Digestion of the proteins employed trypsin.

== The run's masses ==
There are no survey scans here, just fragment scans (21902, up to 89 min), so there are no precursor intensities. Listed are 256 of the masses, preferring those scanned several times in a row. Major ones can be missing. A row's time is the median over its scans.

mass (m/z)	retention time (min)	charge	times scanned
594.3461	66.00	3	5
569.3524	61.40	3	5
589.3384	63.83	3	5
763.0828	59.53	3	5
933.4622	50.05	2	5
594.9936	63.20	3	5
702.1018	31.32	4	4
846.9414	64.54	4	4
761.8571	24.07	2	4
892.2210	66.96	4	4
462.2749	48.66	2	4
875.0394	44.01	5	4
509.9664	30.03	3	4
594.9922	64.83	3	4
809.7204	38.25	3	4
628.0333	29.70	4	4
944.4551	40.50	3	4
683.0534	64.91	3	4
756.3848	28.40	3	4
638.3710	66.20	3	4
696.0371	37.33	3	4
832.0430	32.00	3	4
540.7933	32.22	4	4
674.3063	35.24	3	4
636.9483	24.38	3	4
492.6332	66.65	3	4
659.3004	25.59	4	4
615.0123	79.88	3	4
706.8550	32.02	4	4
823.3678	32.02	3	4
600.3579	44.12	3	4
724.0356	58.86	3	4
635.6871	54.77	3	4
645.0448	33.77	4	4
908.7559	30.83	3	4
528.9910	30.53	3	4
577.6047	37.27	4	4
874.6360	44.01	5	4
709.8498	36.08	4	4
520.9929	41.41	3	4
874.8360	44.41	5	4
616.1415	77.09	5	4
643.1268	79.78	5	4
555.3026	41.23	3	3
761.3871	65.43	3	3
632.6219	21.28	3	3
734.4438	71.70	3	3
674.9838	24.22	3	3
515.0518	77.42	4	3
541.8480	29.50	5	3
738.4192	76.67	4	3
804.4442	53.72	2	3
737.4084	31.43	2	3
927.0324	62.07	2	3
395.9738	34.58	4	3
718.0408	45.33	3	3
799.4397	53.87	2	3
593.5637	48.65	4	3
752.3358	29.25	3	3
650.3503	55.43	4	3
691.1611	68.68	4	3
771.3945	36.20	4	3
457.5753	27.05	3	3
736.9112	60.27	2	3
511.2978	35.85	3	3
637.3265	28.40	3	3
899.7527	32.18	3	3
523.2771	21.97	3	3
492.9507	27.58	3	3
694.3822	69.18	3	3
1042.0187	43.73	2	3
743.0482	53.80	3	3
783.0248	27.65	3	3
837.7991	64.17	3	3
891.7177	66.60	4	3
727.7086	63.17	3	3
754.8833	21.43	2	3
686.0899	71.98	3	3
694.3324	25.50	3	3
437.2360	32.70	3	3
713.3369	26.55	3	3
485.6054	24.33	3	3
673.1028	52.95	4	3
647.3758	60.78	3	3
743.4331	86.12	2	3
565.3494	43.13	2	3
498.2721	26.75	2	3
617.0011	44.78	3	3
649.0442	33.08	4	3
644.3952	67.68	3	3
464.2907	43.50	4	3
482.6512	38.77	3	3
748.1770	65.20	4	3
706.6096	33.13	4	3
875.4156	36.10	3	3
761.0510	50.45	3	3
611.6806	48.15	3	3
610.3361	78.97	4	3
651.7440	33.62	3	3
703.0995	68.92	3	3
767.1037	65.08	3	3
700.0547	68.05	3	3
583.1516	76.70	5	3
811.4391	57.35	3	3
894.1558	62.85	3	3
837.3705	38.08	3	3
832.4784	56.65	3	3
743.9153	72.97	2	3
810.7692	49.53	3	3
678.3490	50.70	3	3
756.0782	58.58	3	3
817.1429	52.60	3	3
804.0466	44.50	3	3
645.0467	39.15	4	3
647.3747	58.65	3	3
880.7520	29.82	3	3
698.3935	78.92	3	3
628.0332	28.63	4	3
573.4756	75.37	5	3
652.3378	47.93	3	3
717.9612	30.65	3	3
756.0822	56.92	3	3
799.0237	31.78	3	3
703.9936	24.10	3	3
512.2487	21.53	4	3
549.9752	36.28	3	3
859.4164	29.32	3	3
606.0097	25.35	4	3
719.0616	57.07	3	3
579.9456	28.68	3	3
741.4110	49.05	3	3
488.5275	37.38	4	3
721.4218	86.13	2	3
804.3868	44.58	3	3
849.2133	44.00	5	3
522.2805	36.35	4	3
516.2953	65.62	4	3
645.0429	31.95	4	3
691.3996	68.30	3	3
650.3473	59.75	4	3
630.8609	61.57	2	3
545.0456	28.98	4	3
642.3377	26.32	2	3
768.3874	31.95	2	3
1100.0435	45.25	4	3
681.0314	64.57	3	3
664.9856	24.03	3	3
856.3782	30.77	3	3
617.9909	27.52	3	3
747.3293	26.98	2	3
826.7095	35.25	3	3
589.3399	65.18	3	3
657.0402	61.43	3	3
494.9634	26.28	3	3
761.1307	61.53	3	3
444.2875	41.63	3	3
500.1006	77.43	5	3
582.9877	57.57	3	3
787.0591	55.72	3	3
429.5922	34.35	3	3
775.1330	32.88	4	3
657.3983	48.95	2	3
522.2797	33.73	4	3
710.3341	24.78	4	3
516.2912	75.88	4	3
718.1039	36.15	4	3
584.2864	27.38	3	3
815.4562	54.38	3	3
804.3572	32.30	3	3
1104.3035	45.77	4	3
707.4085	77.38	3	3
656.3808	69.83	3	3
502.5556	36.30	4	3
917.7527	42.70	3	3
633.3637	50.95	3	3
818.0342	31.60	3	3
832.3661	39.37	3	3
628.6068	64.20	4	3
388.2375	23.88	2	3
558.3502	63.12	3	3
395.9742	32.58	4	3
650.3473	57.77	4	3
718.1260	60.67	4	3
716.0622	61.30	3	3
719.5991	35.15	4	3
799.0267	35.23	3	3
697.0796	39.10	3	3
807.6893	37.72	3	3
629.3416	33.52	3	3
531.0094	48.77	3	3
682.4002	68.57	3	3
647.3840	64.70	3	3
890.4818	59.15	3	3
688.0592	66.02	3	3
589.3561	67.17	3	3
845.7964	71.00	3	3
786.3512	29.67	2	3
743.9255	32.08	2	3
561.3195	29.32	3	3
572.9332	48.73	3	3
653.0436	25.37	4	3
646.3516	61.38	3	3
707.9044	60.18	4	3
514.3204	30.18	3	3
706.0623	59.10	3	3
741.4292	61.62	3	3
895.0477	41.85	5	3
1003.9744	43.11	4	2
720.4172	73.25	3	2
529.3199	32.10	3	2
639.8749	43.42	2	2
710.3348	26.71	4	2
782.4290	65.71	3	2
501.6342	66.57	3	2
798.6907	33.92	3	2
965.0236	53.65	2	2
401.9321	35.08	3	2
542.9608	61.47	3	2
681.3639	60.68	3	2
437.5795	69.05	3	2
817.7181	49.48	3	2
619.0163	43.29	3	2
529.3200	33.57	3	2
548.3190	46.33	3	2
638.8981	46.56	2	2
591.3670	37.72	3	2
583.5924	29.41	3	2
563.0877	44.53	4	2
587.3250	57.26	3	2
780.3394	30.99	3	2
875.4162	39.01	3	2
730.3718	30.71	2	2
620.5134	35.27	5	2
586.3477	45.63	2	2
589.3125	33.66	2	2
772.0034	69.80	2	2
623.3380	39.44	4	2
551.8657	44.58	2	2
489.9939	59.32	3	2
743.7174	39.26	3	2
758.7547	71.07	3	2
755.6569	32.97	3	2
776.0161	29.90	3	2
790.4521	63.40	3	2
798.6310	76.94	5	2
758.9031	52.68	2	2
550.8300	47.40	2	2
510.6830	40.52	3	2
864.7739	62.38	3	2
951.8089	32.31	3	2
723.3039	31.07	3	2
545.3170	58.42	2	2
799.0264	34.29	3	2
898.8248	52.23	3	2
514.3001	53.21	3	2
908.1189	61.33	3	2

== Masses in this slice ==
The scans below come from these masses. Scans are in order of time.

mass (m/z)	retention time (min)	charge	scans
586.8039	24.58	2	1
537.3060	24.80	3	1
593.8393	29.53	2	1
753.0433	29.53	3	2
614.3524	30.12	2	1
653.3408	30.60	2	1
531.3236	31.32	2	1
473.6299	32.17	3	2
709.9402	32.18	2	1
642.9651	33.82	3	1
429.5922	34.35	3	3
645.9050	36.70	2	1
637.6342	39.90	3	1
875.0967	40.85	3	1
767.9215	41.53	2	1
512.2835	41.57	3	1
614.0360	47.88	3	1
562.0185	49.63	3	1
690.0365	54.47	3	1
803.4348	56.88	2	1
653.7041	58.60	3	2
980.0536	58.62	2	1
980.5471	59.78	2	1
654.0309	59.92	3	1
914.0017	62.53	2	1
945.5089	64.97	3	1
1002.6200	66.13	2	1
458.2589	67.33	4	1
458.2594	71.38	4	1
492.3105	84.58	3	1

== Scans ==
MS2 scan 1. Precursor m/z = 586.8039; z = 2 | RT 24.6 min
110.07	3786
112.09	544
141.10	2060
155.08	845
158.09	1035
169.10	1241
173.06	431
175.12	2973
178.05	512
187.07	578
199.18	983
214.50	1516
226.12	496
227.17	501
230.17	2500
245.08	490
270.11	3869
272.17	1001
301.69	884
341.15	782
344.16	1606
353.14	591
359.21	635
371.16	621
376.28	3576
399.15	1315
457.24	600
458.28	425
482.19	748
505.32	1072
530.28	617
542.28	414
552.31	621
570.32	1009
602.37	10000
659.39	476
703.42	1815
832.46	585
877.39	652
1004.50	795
Ions assigned:
- 141.10: a2
- 155.08: internal-PG
- 169.10: b2
- 173.06: internal-GD
- 226.12: b3
- 230.17: whole tag
- 245.08: internal-DE
- 270.11: internal-PGD
- 341.15: b4
- 376.28: y1
- 399.15: internal-PGDE
- 505.32: y2
- 542.28: y8-18^2+
- 602.37: y3
- 703.42: y4
- 832.46: y5
- 1004.50: y7
Sequence: APGDETPEK[TMT6plex] 0.99

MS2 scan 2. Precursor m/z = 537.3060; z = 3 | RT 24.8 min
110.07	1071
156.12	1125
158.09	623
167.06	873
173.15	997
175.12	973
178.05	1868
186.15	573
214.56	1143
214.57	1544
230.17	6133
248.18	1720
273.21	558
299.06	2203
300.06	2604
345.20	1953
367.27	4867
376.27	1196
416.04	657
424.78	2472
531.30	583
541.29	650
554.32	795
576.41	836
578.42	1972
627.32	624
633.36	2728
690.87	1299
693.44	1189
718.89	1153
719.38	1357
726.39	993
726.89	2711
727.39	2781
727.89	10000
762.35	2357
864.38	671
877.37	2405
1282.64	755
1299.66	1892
Ions assigned:
- 230.17: whole tag
- 345.20: b1
- 367.27: y2^2+
- 376.27: y1
- 424.78: y3^2+
- 531.30: precursor-18^3+
- 554.32: y6^2+
- 633.36: y8^2+
- 762.35: b6
- 877.37: b7
Sequence: [TMT6plex]-DGTGSDDK[TMT6plex]K[TMT6plex] 0.99

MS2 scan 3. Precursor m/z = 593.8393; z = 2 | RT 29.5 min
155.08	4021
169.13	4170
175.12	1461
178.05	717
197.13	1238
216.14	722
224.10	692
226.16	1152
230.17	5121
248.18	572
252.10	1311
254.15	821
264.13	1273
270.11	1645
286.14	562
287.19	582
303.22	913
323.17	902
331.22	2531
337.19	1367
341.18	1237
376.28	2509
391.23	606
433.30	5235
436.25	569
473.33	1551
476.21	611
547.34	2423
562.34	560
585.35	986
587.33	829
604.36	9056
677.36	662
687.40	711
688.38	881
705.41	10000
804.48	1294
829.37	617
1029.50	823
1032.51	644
Ions assigned:
- 155.08: internal-GP
- 169.13: internal-PV-28
- 197.13: internal-PV
- 230.17: whole tag
- 254.15: internal-GPV
- 270.11: internal-DGP
- 286.14: b3
- 376.28: y1
- 433.30: y2
- 547.34: y3
- 587.33: y4-17
- 604.36: y4
- 687.40: y5-18
- 688.38: y5-17
- 705.41: y5
- 804.48: y6
Sequence: LDGPVTGNGK[TMT6plex] 0.90

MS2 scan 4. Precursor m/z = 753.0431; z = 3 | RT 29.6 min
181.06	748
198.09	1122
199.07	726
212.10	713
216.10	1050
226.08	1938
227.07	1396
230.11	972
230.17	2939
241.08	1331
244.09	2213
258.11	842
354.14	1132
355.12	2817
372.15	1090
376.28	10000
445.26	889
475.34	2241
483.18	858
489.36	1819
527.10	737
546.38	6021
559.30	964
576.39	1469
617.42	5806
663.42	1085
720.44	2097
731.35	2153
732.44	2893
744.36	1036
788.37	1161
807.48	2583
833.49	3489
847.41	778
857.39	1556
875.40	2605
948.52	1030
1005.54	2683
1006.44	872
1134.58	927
Ions assigned:
- 230.17: whole tag
- 376.28: y1
- 445.26: b3
- 475.34: y2
- 559.30: b4
- 576.39: y3
- 663.42: y4
- 720.44: y5
- 731.35: b6
- 788.37: b7
- 807.48: y6
- 847.41: a8
- 857.39: b8-18
- 875.40: b8
- 1006.44: b9
Sequence: [TMT6plex]-SGANGDGSMSQTQSGSTVK[TMT6plex] 0.99

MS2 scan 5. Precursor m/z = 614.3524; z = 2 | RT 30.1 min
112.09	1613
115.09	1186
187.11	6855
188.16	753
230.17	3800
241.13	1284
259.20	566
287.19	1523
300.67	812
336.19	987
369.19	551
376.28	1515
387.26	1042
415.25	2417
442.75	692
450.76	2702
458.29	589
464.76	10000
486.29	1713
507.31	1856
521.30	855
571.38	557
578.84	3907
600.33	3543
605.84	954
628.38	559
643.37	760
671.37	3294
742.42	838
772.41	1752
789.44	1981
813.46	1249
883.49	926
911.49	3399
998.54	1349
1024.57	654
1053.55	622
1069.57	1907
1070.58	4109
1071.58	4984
Ions assigned:
- 112.09: R-17 immonium
- 187.11: y2
- 230.17: whole tag
- 259.20: a1
- 287.19: b1
- 387.26: a2
- 415.25: b2
- 458.29: a3
- 464.76: b7^2+
- 486.29: b3
- 521.30: b8^2+
- 600.33: b4
- 605.84: precursor-17^2+
- 628.38: y6
- 643.37: a5
- 671.37: b5
- 742.42: y7
- 772.41: b6
- 813.46: y8
- 911.49: b7-17
- 1024.57: b8-17
Sequence: [TMT6plex]-GQANATRIPA 0.99

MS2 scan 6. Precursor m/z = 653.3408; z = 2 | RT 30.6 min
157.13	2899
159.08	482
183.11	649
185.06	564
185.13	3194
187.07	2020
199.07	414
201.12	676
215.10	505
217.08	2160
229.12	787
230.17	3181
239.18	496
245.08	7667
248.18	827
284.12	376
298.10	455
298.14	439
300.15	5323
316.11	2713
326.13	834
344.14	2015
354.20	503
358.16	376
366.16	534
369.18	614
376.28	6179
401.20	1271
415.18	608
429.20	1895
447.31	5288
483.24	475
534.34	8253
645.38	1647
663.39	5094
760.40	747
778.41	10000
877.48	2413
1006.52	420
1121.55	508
Ions assigned:
- 157.13: a2
- 159.08: internal-SA
- 185.13: b2
- 187.07: internal-AD
- 199.07: internal-ES-18
- 201.12: internal-EV-28
- 215.10: internal-VD
- 217.08: internal-ES
- 229.12: internal-EV
- 230.17: whole tag
- 245.08: internal-DE
- 298.10: internal-ADE-18
- 300.15: b3
- 316.11: internal-ADE
- 326.13: internal-DEV-18
- 344.14: internal-DEV
- 376.28: y1
- 401.20: a4
- 415.18: internal-ADEV
- 429.20: b4
- 447.31: y2
- 534.34: y3
- 645.38: y4-18
- 663.39: y4
- 760.40: y5-18
- 778.41: y5
- 877.48: y6
- 1006.52: y7
- 1121.55: y8
Sequence: LADEVDESAK[TMT6plex] 0.99

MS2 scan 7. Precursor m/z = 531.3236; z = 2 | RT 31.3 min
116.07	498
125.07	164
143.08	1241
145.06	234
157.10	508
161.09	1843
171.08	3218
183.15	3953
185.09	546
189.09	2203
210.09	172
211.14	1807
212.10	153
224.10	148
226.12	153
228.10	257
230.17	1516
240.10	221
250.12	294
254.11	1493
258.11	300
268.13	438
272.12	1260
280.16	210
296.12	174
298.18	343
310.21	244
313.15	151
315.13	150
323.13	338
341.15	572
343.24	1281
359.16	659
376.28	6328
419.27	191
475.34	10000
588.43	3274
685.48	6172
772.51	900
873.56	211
Ions assigned:
- 157.10: internal-SP-28
- 161.09: a2
- 171.08: b2-18
- 183.15: internal-PI-28
- 185.09: internal-SP
- 189.09: b2
- 211.14: internal-PI
- 230.17: whole tag
- 272.12: b3-18
- 280.16: internal-SPI-18
- 298.18: internal-SPI
- 310.21: internal-PIV
- 343.24: y4^2+
- 359.16: b4-18
- 376.28: y1
- 475.34: y2
- 588.43: y3
- 685.48: y4
- 772.51: y5
- 873.56: y6
Sequence: TSTSPIVK[TMT6plex] 0.99

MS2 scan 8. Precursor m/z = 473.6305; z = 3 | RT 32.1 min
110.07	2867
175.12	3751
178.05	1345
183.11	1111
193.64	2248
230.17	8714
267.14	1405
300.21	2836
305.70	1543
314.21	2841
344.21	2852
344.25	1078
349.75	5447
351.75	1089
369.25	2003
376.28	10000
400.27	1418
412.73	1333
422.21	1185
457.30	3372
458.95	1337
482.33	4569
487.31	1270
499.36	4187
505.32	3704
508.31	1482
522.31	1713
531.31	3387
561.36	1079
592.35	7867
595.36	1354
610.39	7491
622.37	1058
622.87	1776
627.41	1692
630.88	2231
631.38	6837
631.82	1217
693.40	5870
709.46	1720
Ions assigned:
- 193.64: b1^2+
- 230.17: whole tag
- 305.70: b3-17^2+
- 314.21: b3^2+
- 376.28: y1
- 482.33: b2-17
- 487.31: y2-18
- 499.36: b2
- 505.32: y2
- 522.31: b7^2+
- 592.35: y3
- 610.39: b3-17
- 627.41: b3
- 693.40: y4
- 709.46: b4-17
Sequence: [TMT6plex]-RLQVTSEK[TMT6plex] 0.99

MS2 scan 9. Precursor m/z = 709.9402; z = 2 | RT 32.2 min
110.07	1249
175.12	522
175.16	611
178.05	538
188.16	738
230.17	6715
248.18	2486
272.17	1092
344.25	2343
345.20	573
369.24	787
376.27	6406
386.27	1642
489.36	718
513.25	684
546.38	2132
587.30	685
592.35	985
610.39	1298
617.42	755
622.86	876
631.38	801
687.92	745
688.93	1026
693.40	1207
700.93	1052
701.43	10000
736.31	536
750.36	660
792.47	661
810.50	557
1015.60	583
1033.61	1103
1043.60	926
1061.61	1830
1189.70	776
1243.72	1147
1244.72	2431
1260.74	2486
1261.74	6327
The same neutral mass as scan 8, in a different charge state and at about the same time. Shared peaks include that scan's y1, y3 and y4.
Ions assigned:
- 230.17: whole tag
- 376.27: y1
- 386.27: b1
- 592.35: y3
- 610.39: b3-17
- 693.40: y4
- 700.93: precursor-18^2+
- 701.43: precursor-17^2+
- 792.47: y5
- 810.50: b5-17
- 1015.60: y7-18
- 1033.61: y7
- 1043.60: b7
Sequence: [TMT6plex]-RLQVTSEK[TMT6plex] 0.99

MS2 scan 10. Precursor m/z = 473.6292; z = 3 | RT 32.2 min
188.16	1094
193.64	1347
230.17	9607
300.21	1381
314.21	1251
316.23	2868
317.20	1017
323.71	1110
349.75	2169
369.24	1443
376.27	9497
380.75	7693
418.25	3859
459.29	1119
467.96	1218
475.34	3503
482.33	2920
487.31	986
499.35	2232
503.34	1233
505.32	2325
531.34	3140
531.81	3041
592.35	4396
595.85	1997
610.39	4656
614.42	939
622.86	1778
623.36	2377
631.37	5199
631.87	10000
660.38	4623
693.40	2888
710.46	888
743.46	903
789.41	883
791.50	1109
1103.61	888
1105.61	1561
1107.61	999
The same neutral mass as scan 9, in a different charge state and at about the same time. Recurring here: scan 9's y1, y3 and y4.
Ions assigned:
- 193.64: b1^2+
- 230.17: whole tag
- 314.21: b3^2+
- 376.27: y1
- 467.96: precursor-17^3+
- 482.33: b2-17
- 487.31: y2-18
- 499.35: b2
- 505.32: y2
- 592.35: y3
- 610.39: b3-17
- 693.40: y4
Sequence: [TMT6plex]-RLQVTSEK[TMT6plex] 0.99

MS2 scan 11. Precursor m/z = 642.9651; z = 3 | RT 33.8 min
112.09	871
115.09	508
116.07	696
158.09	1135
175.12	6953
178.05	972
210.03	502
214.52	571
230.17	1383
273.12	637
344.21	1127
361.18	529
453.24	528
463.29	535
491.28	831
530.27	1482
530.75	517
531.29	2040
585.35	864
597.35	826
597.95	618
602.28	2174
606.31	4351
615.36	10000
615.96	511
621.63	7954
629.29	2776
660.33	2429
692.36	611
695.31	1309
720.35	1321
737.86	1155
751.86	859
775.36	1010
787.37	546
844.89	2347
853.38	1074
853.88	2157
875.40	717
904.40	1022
Ions assigned:
- 112.09: R-17 immonium
- 158.09: y1-17
- 175.12: y1
- 230.17: whole tag
- 273.12: y2-17
- 344.21: b1
- 361.18: y3
- 463.29: a2
- 491.28: b2
- 530.75: y9^2+
- 531.29: y5
- 606.31: b3
- 621.63: precursor-64^3+
- 660.33: y6
- 692.36: a4
- 720.35: b4
- 775.36: y7
- 904.40: y8
Sequence: [TMT6plex]-NFDNM[Oxidation]REDEGLADR 0.99

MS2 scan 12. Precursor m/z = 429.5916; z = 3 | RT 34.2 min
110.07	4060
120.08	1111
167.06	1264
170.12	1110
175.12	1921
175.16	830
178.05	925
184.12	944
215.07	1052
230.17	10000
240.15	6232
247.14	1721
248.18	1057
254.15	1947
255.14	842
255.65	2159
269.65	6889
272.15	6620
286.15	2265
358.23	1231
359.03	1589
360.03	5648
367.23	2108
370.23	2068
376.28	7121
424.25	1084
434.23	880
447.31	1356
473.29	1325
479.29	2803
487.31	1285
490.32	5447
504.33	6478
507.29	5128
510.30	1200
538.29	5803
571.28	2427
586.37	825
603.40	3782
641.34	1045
Ions assigned:
- 110.07: H immonium
- 230.17: whole tag
- 286.15: b3^2+
- 370.23: b2-64
- 376.28: y1
- 434.23: b2
- 473.29: y2-17
- 490.32: y2
- 507.29: b3-64
- 571.28: b3
- 586.37: y3-17
- 603.40: y3
Sequence: [TMT6plex]-M[Oxidation]GHLLNK[TMT6plex] 0.98

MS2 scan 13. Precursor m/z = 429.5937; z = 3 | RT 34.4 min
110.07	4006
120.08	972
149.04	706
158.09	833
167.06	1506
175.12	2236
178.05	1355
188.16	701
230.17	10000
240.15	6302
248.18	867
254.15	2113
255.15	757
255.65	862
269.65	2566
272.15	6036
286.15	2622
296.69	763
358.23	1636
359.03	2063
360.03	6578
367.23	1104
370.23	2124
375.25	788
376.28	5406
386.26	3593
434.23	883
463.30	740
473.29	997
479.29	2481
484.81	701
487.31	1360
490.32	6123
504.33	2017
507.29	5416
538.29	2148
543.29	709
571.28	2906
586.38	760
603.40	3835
Same precursor as scan 12 and at about the same time. The peaks in common include scan 12's b2, b3, b3^2+, y1, y2 and y3.
Ions assigned:
- 110.07: H immonium
- 230.17: whole tag
- 286.15: b3^2+
- 370.23: b2-64
- 376.28: y1
- 434.23: b2
- 473.29: y2-17
- 490.32: y2
- 507.29: b3-64
- 543.29: a3
- 571.28: b3
- 586.38: y3-17
- 603.40: y3
Sequence: [TMT6plex]-M[Oxidation]GHLLNK[TMT6plex] 0.98

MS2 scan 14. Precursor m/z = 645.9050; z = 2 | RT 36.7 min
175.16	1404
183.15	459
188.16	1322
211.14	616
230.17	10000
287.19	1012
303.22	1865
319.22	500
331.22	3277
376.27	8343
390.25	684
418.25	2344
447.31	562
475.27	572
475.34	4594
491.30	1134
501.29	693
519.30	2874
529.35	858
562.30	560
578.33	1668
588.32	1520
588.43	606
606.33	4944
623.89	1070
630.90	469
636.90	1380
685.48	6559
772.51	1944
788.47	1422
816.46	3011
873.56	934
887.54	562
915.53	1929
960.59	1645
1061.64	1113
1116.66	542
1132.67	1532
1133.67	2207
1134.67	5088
Relative to scan 7, this peptide measures about 229.16 Da heavier. Shared peaks include that scan's y1, y2, y3, y4, y5 and y6. Shifted by that mass: that scan's b2 to 418.25.
Ions assigned:
- 183.15: internal-PI-28
- 211.14: internal-PI
- 230.17: whole tag
- 303.22: a1
- 331.22: b1
- 376.27: y1
- 390.25: a2
- 418.25: b2
- 475.34: y2
- 491.30: a3
- 501.29: b3-18
- 519.30: b3
- 578.33: a4
- 588.32: b4-18
- 588.43: y3
- 606.33: b4
- 636.90: precursor-18^2+
- 685.48: y4
- 772.51: y5
- 788.47: a6
- 816.46: b6
- 873.56: y6
- 887.54: a7
- 915.53: b7
- 960.59: y7
Sequence: [TMT6plex]-TSTSPIVK[TMT6plex] 0.99

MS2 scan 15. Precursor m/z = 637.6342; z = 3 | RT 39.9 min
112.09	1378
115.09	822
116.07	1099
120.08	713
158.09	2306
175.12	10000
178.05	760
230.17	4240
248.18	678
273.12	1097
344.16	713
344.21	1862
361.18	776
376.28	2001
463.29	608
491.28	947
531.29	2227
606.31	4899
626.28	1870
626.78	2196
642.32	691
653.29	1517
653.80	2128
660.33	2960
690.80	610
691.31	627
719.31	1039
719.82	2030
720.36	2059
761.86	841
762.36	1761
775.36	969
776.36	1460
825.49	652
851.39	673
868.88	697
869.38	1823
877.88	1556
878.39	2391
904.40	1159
Compared with scan 11, the neutral mass is about 15.99 Da lighter. The peaks in common include scan 11's b3, b4, y1, y3, y5, y6, y7 and y8.
Ions assigned:
- 112.09: R-17 immonium
- 120.08: F immonium
- 158.09: y1-17
- 175.12: y1
- 230.17: whole tag
- 273.12: y2-17
- 344.16: y3-17
- 344.21: b1
- 361.18: y3
- 463.29: a2
- 491.28: b2
- 531.29: y5
- 606.31: b3
- 626.28: b8^2+
- 626.78: b8^2+ iso1
- 642.32: y6-18
- 653.29: y11^2+
- 653.80: y11^2+ iso1
- 660.33: y6
- 690.80: b9^2+
- 691.31: b9^2+ iso1
- 719.31: b10^2+
- 720.36: b4
- 775.36: y7
- 851.39: b5
- 904.40: y8
Sequence: [TMT6plex]-NFDNMREDEGLADR 0.99

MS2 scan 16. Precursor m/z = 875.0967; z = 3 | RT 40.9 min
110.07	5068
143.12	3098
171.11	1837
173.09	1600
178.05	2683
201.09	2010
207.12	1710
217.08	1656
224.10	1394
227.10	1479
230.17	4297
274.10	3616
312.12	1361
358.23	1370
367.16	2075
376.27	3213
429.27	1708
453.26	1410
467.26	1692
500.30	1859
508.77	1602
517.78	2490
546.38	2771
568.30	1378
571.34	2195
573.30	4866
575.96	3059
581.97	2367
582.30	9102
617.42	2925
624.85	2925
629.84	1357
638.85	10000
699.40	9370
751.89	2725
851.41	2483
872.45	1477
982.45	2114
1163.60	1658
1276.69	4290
Ions assigned:
- 110.07: H immonium
- 143.12: internal-GI-28
- 171.11: internal-GI
- 173.09: internal-TA
- 201.09: internal-AE
- 217.08: y2-18
- 227.10: internal-PE
- 230.17: whole tag
- 274.10: y3-18
- 358.23: b1
- 429.27: b2
- 467.26: b7^2+
- 500.30: b3
- 508.77: b8-18^2+
- 517.78: b8^2+
- 571.34: b4
- 573.30: b9-18^2+
- 582.30: b9^2+
- 629.84: b10-18^2+
- 638.85: b10^2+
- 699.40: b5
- 751.89: b12^2+
- 872.45: b15-18^2+
- 1163.60: b9
- 1276.69: b10
Sequence: [TMT6plex]-QAAAQPHTEIPEGTTAEEAGIGDT 0.90

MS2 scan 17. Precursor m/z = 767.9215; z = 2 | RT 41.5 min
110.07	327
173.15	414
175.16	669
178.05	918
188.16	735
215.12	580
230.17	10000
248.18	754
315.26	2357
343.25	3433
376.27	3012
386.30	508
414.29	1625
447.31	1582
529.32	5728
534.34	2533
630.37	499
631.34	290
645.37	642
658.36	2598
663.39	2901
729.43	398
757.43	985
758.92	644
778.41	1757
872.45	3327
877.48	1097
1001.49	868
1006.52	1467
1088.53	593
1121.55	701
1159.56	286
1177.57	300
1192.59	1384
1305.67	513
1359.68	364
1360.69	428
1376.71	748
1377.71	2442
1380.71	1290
Against scan 6, the neutral mass is about 229.16 Da heavier. Recurring here: that scan's y1, y2, y3, y4, y5, y6, y7 and y8. Shifted by that mass: scan 6's b2 to 414.29, b3 to 529.32, b4 to 658.36.
Ions assigned:
- 230.17: whole tag
- 315.26: a1
- 343.25: b1
- 376.27: y1
- 386.30: a2
- 414.29: b2
- 447.31: y2
- 529.32: b3
- 534.34: y3
- 630.37: a4
- 645.37: y4-18
- 658.36: b4
- 663.39: y4
- 729.43: a5
- 757.43: b5
- 758.92: precursor-18^2+
- 778.41: y5
- 872.45: b6
- 877.48: y6
- 1001.49: b7
- 1006.52: y7
- 1088.53: b8
- 1121.55: y8
- 1159.56: b9
- 1192.59: y9
Sequence: [TMT6plex]-LADEVDESAK[TMT6plex] 0.99

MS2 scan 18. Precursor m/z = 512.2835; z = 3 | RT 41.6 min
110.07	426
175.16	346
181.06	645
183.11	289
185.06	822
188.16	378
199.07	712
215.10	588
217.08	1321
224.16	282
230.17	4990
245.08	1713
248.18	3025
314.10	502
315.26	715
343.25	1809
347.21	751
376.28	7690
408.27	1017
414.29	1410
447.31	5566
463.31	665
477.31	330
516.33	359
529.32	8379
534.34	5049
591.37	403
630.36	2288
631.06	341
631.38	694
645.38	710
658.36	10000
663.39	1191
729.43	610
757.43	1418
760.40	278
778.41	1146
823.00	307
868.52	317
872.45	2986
Same neutral mass as scan 17, at another charge and at about the same time. Recurring here: scan 17's b4, b5, b6, y1, y2, y3, y4 and y5.
Ions assigned:
- 199.07: internal-ES-18
- 215.10: internal-VD
- 217.08: internal-ES
- 224.16: y2^2+
- 230.17: whole tag
- 245.08: internal-DE
- 315.26: a1
- 343.25: b1
- 376.28: y1
- 414.29: b2
- 447.31: y2
- 516.33: y3-18
- 529.32: b3
- 534.34: y3
- 630.36: a4
- 645.38: y4-18
- 658.36: b4
- 663.39: y4
- 729.43: a5
- 757.43: b5
- 760.40: y5-18
- 778.41: y5
- 872.45: b6
Sequence: [TMT6plex]-LADEVDESAK[TMT6plex] 0.99

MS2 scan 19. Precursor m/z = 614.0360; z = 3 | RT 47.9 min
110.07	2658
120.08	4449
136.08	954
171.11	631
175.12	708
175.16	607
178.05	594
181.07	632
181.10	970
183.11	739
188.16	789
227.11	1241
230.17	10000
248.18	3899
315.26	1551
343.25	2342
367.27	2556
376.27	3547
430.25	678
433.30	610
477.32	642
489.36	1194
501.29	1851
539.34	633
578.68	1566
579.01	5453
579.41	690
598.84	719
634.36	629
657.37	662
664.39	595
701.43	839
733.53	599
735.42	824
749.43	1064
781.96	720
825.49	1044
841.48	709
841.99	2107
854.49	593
Ions assigned:
- 136.08: Y immonium
- 230.17: whole tag
- 315.26: a1
- 343.25: b1
- 367.27: y2^2+
- 376.27: y1
- 664.39: b4
- 733.53: y2
- 735.42: b5
- 749.43: y9^2+
Sequence: [TMT6plex]-IYGTAWADK[TMT6plex]K[TMT6plex] 0.99

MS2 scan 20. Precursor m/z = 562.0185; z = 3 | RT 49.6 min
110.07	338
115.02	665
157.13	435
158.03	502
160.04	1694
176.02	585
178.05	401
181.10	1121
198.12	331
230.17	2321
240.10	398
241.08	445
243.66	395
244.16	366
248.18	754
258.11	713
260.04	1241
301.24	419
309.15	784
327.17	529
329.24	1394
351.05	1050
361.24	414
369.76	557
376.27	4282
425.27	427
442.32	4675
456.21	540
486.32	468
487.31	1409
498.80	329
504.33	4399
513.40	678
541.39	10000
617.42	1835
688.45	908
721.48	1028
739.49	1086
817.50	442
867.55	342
Ions assigned:
- 230.17: whole tag
- 240.10: internal-QE-18
- 244.16: y2-17^2+
- 258.11: internal-QE
- 301.24: a1
- 309.15: internal-PTQ-18
- 327.17: internal-PTQ
- 329.24: b1
- 376.27: y1
- 442.32: b2
- 456.21: internal-PTQE
- 486.32: y2-18
- 487.31: y2-17
- 504.33: y2
- 513.40: a3
- 541.39: b3
- 617.42: y3
- 688.45: y4
- 721.48: b5-18
- 739.49: b5
- 817.50: y5
- 867.55: b6
Sequence: [TMT6plex]-VLVPTQEAIQK[TMT6plex] 0.99

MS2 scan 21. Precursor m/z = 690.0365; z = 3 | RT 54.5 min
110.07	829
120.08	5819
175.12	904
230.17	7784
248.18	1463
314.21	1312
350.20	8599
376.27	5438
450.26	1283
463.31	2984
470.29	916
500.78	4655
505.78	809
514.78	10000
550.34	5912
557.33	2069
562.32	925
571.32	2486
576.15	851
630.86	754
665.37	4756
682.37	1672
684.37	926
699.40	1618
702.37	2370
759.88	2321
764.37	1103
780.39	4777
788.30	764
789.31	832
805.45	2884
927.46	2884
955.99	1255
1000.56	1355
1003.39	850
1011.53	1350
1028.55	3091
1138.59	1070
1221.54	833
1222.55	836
Ions assigned:
- 120.08: F immonium
- 230.17: whole tag
- 350.20: b4^2+
- 376.27: y1
- 450.26: b6^2+
- 463.31: y2
- 470.29: b2-17
- 505.78: b7-18^2+
- 514.78: b7^2+
- 550.34: y3
- 562.32: b8-18^2+
- 571.32: b8^2+
- 665.37: y4
- 682.37: b4-17
- 684.37: precursor-17^3+
- 699.40: b4
- 702.37: b10^2+
- 759.88: b11^2+
- 780.39: y5
- 927.46: y6
- 1000.56: a7
- 1011.53: b7-17
- 1028.55: b7
Sequence: [TMT6plex]-TRPDLSEIFDDSSK[TMT6plex] 0.99

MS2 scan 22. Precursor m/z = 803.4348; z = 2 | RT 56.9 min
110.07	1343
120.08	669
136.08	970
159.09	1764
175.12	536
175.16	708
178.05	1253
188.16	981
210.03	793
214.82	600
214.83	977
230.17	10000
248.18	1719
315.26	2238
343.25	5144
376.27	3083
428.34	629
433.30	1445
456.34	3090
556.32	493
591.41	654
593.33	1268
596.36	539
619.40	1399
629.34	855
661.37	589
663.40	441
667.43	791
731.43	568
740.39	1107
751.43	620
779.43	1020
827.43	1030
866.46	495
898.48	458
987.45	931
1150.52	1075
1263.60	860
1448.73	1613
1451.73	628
Ions assigned:
- 120.08: F immonium
- 136.08: Y immonium
- 230.17: whole tag
- 315.26: a1
- 343.25: b1
- 376.27: y1
- 428.34: a2
- 433.30: y2
- 456.34: b2
- 591.41: a3
- 593.33: y3
- 619.40: b3
- 740.39: y4
- 751.43: a4
- 779.43: b4
- 827.43: y5
- 866.46: b5
- 987.45: y6
- 1150.52: y7
- 1263.60: y8
Sequence: [TMT6plex]-LLYC[Carbamidomethyl]SFC[Carbamidomethyl]GK[TMT6plex] 0.90

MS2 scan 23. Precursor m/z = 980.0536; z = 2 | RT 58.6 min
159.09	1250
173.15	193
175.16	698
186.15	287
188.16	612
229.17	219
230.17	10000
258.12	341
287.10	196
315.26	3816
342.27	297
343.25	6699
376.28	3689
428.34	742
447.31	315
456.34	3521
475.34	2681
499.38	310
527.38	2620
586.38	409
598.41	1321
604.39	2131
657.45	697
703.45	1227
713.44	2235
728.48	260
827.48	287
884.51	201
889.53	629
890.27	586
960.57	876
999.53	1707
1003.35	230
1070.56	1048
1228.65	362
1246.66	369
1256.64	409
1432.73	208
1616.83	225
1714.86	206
Ions assigned:
- 159.09: W immonium
- 230.17: whole tag
- 258.12: internal-AW
- 287.10: internal-DNG
- 315.26: a1
- 343.25: b1
- 376.28: y1
- 428.34: a2
- 456.34: b2
- 475.34: y2
- 499.38: a3
- 527.38: b3
- 586.38: y3-18
- 598.41: b4
- 604.39: y3
- 703.45: y4
- 713.44: b5
- 827.48: b6
- 884.51: b7
- 889.53: y5
- 960.57: y6
- 999.53: b8
- 1070.56: b9
- 1228.65: y9-18
- 1246.66: y9
- 1256.64: b10
- 1432.73: y11
Sequence: [TMT6plex]-IIAADNGDAWVEVK[TMT6plex] 0.99

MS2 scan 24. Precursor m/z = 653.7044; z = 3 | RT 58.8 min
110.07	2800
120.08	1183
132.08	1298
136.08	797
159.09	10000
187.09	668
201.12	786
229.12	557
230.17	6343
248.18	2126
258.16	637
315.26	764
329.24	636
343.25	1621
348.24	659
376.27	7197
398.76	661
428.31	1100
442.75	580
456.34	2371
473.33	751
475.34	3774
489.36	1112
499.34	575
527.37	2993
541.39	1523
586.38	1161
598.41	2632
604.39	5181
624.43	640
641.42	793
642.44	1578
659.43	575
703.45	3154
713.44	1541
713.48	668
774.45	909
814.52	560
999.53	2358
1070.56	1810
Same neutral mass as scan 23, in a different charge state and at about the same time. Recurring here: that scan's b4, b5, b8, b9, y1, y2, y3 and y4.
Ions assigned:
- 159.09: W immonium
- 201.12: internal-VE-28
- 229.12: internal-VE
- 230.17: whole tag
- 315.26: a1
- 343.25: b1
- 376.27: y1
- 456.34: b2
- 475.34: y2
- 527.37: b3
- 586.38: y3-18
- 598.41: b4
- 604.39: y3
- 703.45: y4
- 713.44: b5
- 999.53: b8
- 1070.56: b9
Sequence: [TMT6plex]-IIAADNGDAWVEVK[TMT6plex] 0.99

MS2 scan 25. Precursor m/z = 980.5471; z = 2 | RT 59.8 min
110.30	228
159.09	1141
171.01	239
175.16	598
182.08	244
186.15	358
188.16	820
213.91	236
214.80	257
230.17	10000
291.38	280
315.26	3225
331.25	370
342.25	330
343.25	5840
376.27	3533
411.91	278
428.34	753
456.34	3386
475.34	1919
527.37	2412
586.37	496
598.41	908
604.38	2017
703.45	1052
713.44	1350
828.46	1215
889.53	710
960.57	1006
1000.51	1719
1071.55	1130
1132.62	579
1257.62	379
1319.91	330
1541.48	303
Compared with scan 23, the neutral mass is about 0.99 Da heavier. Recurring here: scan 23's b4, b5, y1, y2, y3, y4, y5 and y6. Shifted by that mass: scan 23's b6 to 828.46, b8 to 1000.51, b9 to 1071.55, b10 to 1257.62.
Ions assigned:
- 159.09: W immonium
- 230.17: whole tag
- 315.26: a1
- 343.25: b1
- 376.27: y1
- 428.34: a2
- 456.34: b2
- 475.34: y2
- 527.37: b3
- 586.37: y3-18
- 598.41: b4
- 604.38: y3
- 703.45: y4
- 713.44: b5
- 828.46: b6
- 889.53: y5
- 960.57: y6
- 1000.51: b8
- 1071.55: b9
- 1132.62: y8
- 1257.62: b10
Sequence: [TMT6plex]-IIAADN[Deamidated]GDAWVEVK[TMT6plex] 0.99

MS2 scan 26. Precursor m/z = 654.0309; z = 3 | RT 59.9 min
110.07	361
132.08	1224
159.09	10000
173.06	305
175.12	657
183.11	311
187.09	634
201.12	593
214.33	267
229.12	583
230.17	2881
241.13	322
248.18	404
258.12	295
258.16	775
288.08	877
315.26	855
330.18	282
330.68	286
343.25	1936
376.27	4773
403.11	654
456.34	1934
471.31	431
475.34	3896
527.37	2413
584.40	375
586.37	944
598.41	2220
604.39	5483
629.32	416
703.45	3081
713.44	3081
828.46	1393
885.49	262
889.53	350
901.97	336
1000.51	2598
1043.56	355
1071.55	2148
Same neutral mass as scan 25, in a different charge state and at about the same time. Shared peaks include that scan's b6, b8, b9, y1, y2, y3, y4 and y5.
Ions assigned:
- 159.09: W immonium
- 173.06: internal-N[Deamidated]G
- 201.12: internal-VE-28
- 229.12: internal-VE
- 230.17: whole tag
- 258.12: internal-AW
- 288.08: internal-DN[Deamidated]G
- 315.26: a1
- 343.25: b1
- 376.27: y1
- 403.11: internal-DN[Deamidated]GD
- 456.34: b2
- 475.34: y2
- 527.37: b3
- 586.37: y3-18
- 598.41: b4
- 604.39: y3
- 703.45: y4
- 713.44: b5
- 828.46: b6
- 885.49: b7
- 889.53: y5
- 1000.51: b8
- 1043.56: a9
- 1071.55: b9
Sequence: [TMT6plex]-IIAADN[Deamidated]GDAWVEVK[TMT6plex] 0.99

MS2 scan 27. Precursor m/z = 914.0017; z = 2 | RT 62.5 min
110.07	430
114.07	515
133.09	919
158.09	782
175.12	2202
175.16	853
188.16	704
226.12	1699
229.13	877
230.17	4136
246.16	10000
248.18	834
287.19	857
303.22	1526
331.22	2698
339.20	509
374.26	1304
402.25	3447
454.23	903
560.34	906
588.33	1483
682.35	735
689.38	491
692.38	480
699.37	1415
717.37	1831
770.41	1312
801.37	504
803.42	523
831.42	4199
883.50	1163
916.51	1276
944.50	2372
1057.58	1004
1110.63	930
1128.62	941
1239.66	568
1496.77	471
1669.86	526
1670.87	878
Ions assigned:
- 158.09: y1-17
- 175.12: y1
- 226.12: internal-PQ
- 229.13: y2-17
- 230.17: whole tag
- 246.16: y2
- 303.22: a1
- 331.22: b1
- 339.20: internal-PQL
- 374.26: a2
- 402.25: b2
- 454.23: internal-PQLD
- 560.34: a3
- 588.33: b3
- 682.35: y6-17
- 689.38: a4
- 699.37: y6
- 717.37: b4
- 770.41: y7
- 803.42: a5
- 831.42: b5
- 883.50: y8
- 916.51: a6
- 944.50: b6
- 1057.58: b7
- 1110.63: y10
- 1128.62: b8
- 1239.66: y11
- 1496.77: y13
Sequence: [TMT6plex]-TAWENIIAPQLDAR 0.99

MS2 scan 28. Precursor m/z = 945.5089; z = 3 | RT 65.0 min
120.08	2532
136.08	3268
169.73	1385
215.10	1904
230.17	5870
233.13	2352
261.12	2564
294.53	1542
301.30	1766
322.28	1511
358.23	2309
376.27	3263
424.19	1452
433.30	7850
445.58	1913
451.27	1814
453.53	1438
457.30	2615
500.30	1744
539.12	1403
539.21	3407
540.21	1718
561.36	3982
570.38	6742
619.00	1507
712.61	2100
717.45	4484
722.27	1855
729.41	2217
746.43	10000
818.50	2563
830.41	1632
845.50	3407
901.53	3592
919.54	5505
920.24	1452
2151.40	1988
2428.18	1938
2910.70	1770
Ions assigned:
- 120.08: F immonium
- 136.08: Y immonium
- 230.17: whole tag
- 233.13: internal-PY-28
- 261.12: internal-PY
- 358.23: b1
- 376.27: y1
- 424.19: internal-PYY
- 433.30: y2
- 457.30: b2
- 539.21: internal-PYYD
- 561.36: y3
- 570.38: b3
- 717.45: b4
- 729.41: y5-17
- 746.43: y5
- 818.50: b5
- 845.50: y6
- 901.53: b6-18
- 919.54: b6
Sequence: [TMT6plex]-QVLFTTPYYDNSALFVGQQGK[TMT6plex] 0.99

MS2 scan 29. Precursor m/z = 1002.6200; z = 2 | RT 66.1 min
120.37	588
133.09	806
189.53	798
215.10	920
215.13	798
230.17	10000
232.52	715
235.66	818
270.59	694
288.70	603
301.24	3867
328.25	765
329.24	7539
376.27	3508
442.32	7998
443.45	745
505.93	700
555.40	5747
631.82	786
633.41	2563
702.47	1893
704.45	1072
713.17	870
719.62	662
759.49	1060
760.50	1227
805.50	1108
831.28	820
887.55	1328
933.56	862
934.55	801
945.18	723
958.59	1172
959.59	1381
Ions assigned:
- 230.17: whole tag
- 301.24: a1
- 329.24: b1
- 376.27: y1
- 442.32: b2
- 555.40: b3
- 633.41: y4
- 702.47: b4
- 704.45: y5
- 759.49: b5
- 805.50: y6
- 887.55: b6
- 933.56: y7
- 958.59: b7
- 959.59: b7 iso1
Sequence: [TMT6plex]-VLLFGQAIQTAGTVK[TMT6plex] 0.99

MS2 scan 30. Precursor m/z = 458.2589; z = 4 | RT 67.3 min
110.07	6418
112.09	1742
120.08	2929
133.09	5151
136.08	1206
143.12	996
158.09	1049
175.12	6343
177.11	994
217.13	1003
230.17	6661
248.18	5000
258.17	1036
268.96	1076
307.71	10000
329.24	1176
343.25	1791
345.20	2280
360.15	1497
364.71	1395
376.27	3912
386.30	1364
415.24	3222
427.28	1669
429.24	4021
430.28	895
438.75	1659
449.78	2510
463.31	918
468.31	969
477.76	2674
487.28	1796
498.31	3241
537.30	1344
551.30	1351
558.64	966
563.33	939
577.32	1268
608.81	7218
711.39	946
Ions assigned:
- 112.09: R-17 immonium
- 120.08: F immonium
- 158.09: y1-17
- 175.12: y1
- 230.17: whole tag
- 258.17: y4^2+
- 307.71: y5^2+
- 329.24: b1
- 360.15: internal-PFD
- 364.71: b4^2+
- 427.28: y3-17
- 429.24: b5^2+
- 438.75: y7^2+
- 468.31: b2-17
- 477.76: b6^2+
- 487.28: y8^2+
- 498.31: y4-17
- 551.30: b7^2+
- 608.81: b8^2+
- 711.39: b4-17
Sequence: [TMT6plex]-VRENEPFDVALRR 0.99

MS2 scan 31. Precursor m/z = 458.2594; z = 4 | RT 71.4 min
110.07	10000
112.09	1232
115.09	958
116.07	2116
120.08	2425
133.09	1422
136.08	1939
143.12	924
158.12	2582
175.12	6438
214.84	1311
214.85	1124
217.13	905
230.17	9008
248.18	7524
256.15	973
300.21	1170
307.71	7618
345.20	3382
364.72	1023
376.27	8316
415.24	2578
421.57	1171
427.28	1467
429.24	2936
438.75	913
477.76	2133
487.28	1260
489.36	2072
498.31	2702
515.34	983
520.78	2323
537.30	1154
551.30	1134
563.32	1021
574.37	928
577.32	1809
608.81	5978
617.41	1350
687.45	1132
Same precursor as scan 30, but 4 min later. The peaks in common include scan 30's b5^2+, b6^2+, b7^2+, b8^2+, y1, y5^2+, y7^2+ and y8^2+.
Ions assigned:
- 112.09: R-17 immonium
- 120.08: F immonium
- 175.12: y1
- 230.17: whole tag
- 307.71: y5^2+
- 364.72: b4^2+
- 427.28: y3-17
- 429.24: b5^2+
- 438.75: y7^2+
- 477.76: b6^2+
- 487.28: y8^2+
- 498.31: y4-17
- 515.34: y4
- 551.30: b7^2+
- 608.81: b8^2+
Sequence: [TMT6plex]-VRENEPFDVALRR 0.99

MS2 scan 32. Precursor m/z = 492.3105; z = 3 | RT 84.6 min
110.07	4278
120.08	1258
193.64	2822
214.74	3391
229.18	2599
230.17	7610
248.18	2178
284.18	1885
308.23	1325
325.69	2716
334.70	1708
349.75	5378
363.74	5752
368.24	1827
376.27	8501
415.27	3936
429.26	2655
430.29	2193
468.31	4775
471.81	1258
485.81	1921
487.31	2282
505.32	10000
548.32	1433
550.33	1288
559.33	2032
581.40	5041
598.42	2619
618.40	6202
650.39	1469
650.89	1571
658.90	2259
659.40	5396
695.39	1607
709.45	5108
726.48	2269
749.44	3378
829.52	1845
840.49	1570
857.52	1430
Ions assigned:
- 193.64: b1^2+
- 230.17: whole tag
- 363.74: b4^2+
- 376.27: y1
- 429.26: b5^2+
- 468.31: b2-17
- 485.81: b6^2+
- 487.31: y2-18
- 505.32: y2
- 550.33: b7^2+
- 581.40: b3-17
- 598.42: b3
- 618.40: y3
- 709.45: b4-17
- 726.48: b4
- 749.44: y4
- 829.52: a5
- 840.49: b5-17
- 857.52: b5
Sequence: [TMT6plex]-RVLQMLEK[TMT6plex] 0.99

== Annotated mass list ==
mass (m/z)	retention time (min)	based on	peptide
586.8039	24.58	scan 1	APGDETPEK[TMT6plex]
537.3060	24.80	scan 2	[TMT6plex]-DGTGSDDK[TMT6plex]K[TMT6plex]
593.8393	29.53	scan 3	LDGPVTGNGK[TMT6plex]
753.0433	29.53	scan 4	[TMT6plex]-SGANGDGSMSQTQSGSTVK[TMT6plex]
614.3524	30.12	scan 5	[TMT6plex]-GQANATRIPA
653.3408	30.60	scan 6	LADEVDESAK[TMT6plex]
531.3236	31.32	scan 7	TSTSPIVK[TMT6plex]
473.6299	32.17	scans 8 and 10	[TMT6plex]-RLQVTSEK[TMT6plex]
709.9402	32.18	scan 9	[TMT6plex]-RLQVTSEK[TMT6plex]
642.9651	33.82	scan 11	[TMT6plex]-NFDNM[Oxidation]REDEGLADR
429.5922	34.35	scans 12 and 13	[TMT6plex]-M[Oxidation]GHLLNK[TMT6plex]
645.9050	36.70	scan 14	[TMT6plex]-TSTSPIVK[TMT6plex]
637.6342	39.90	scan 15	[TMT6plex]-NFDNMREDEGLADR
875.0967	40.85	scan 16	[TMT6plex]-QAAAQPHTEIPEGTTAEEAGIGDT
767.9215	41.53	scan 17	[TMT6plex]-LADEVDESAK[TMT6plex]
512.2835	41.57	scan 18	[TMT6plex]-LADEVDESAK[TMT6plex]
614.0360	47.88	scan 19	[TMT6plex]-IYGTAWADK[TMT6plex]K[TMT6plex]
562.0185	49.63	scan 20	[TMT6plex]-VLVPTQEAIQK[TMT6plex]
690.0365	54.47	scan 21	[TMT6plex]-TRPDLSEIFDDSSK[TMT6plex]
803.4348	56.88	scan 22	[TMT6plex]-LLYC[Carbamidomethyl]SFC[Carbamidomethyl]GK[TMT6plex]
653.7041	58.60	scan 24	[TMT6plex]-IIAADNGDAWVEVK[TMT6plex]
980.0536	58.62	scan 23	[TMT6plex]-IIAADNGDAWVEVK[TMT6plex]
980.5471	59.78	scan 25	[TMT6plex]-IIAADN[Deamidated]GDAWVEVK[TMT6plex]
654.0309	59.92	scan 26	[TMT6plex]-IIAADN[Deamidated]GDAWVEVK[TMT6plex]
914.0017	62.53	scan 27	[TMT6plex]-TAWENIIAPQLDAR
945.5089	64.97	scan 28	[TMT6plex]-QVLFTTPYYDNSALFVGQQGK[TMT6plex]
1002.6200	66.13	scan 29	[TMT6plex]-VLLFGQAIQTAGTVK[TMT6plex]
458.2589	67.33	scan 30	[TMT6plex]-VRENEPFDVALRR
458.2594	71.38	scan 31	[TMT6plex]-VRENEPFDVALRR
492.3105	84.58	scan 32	[TMT6plex]-RVLQMLEK[TMT6plex]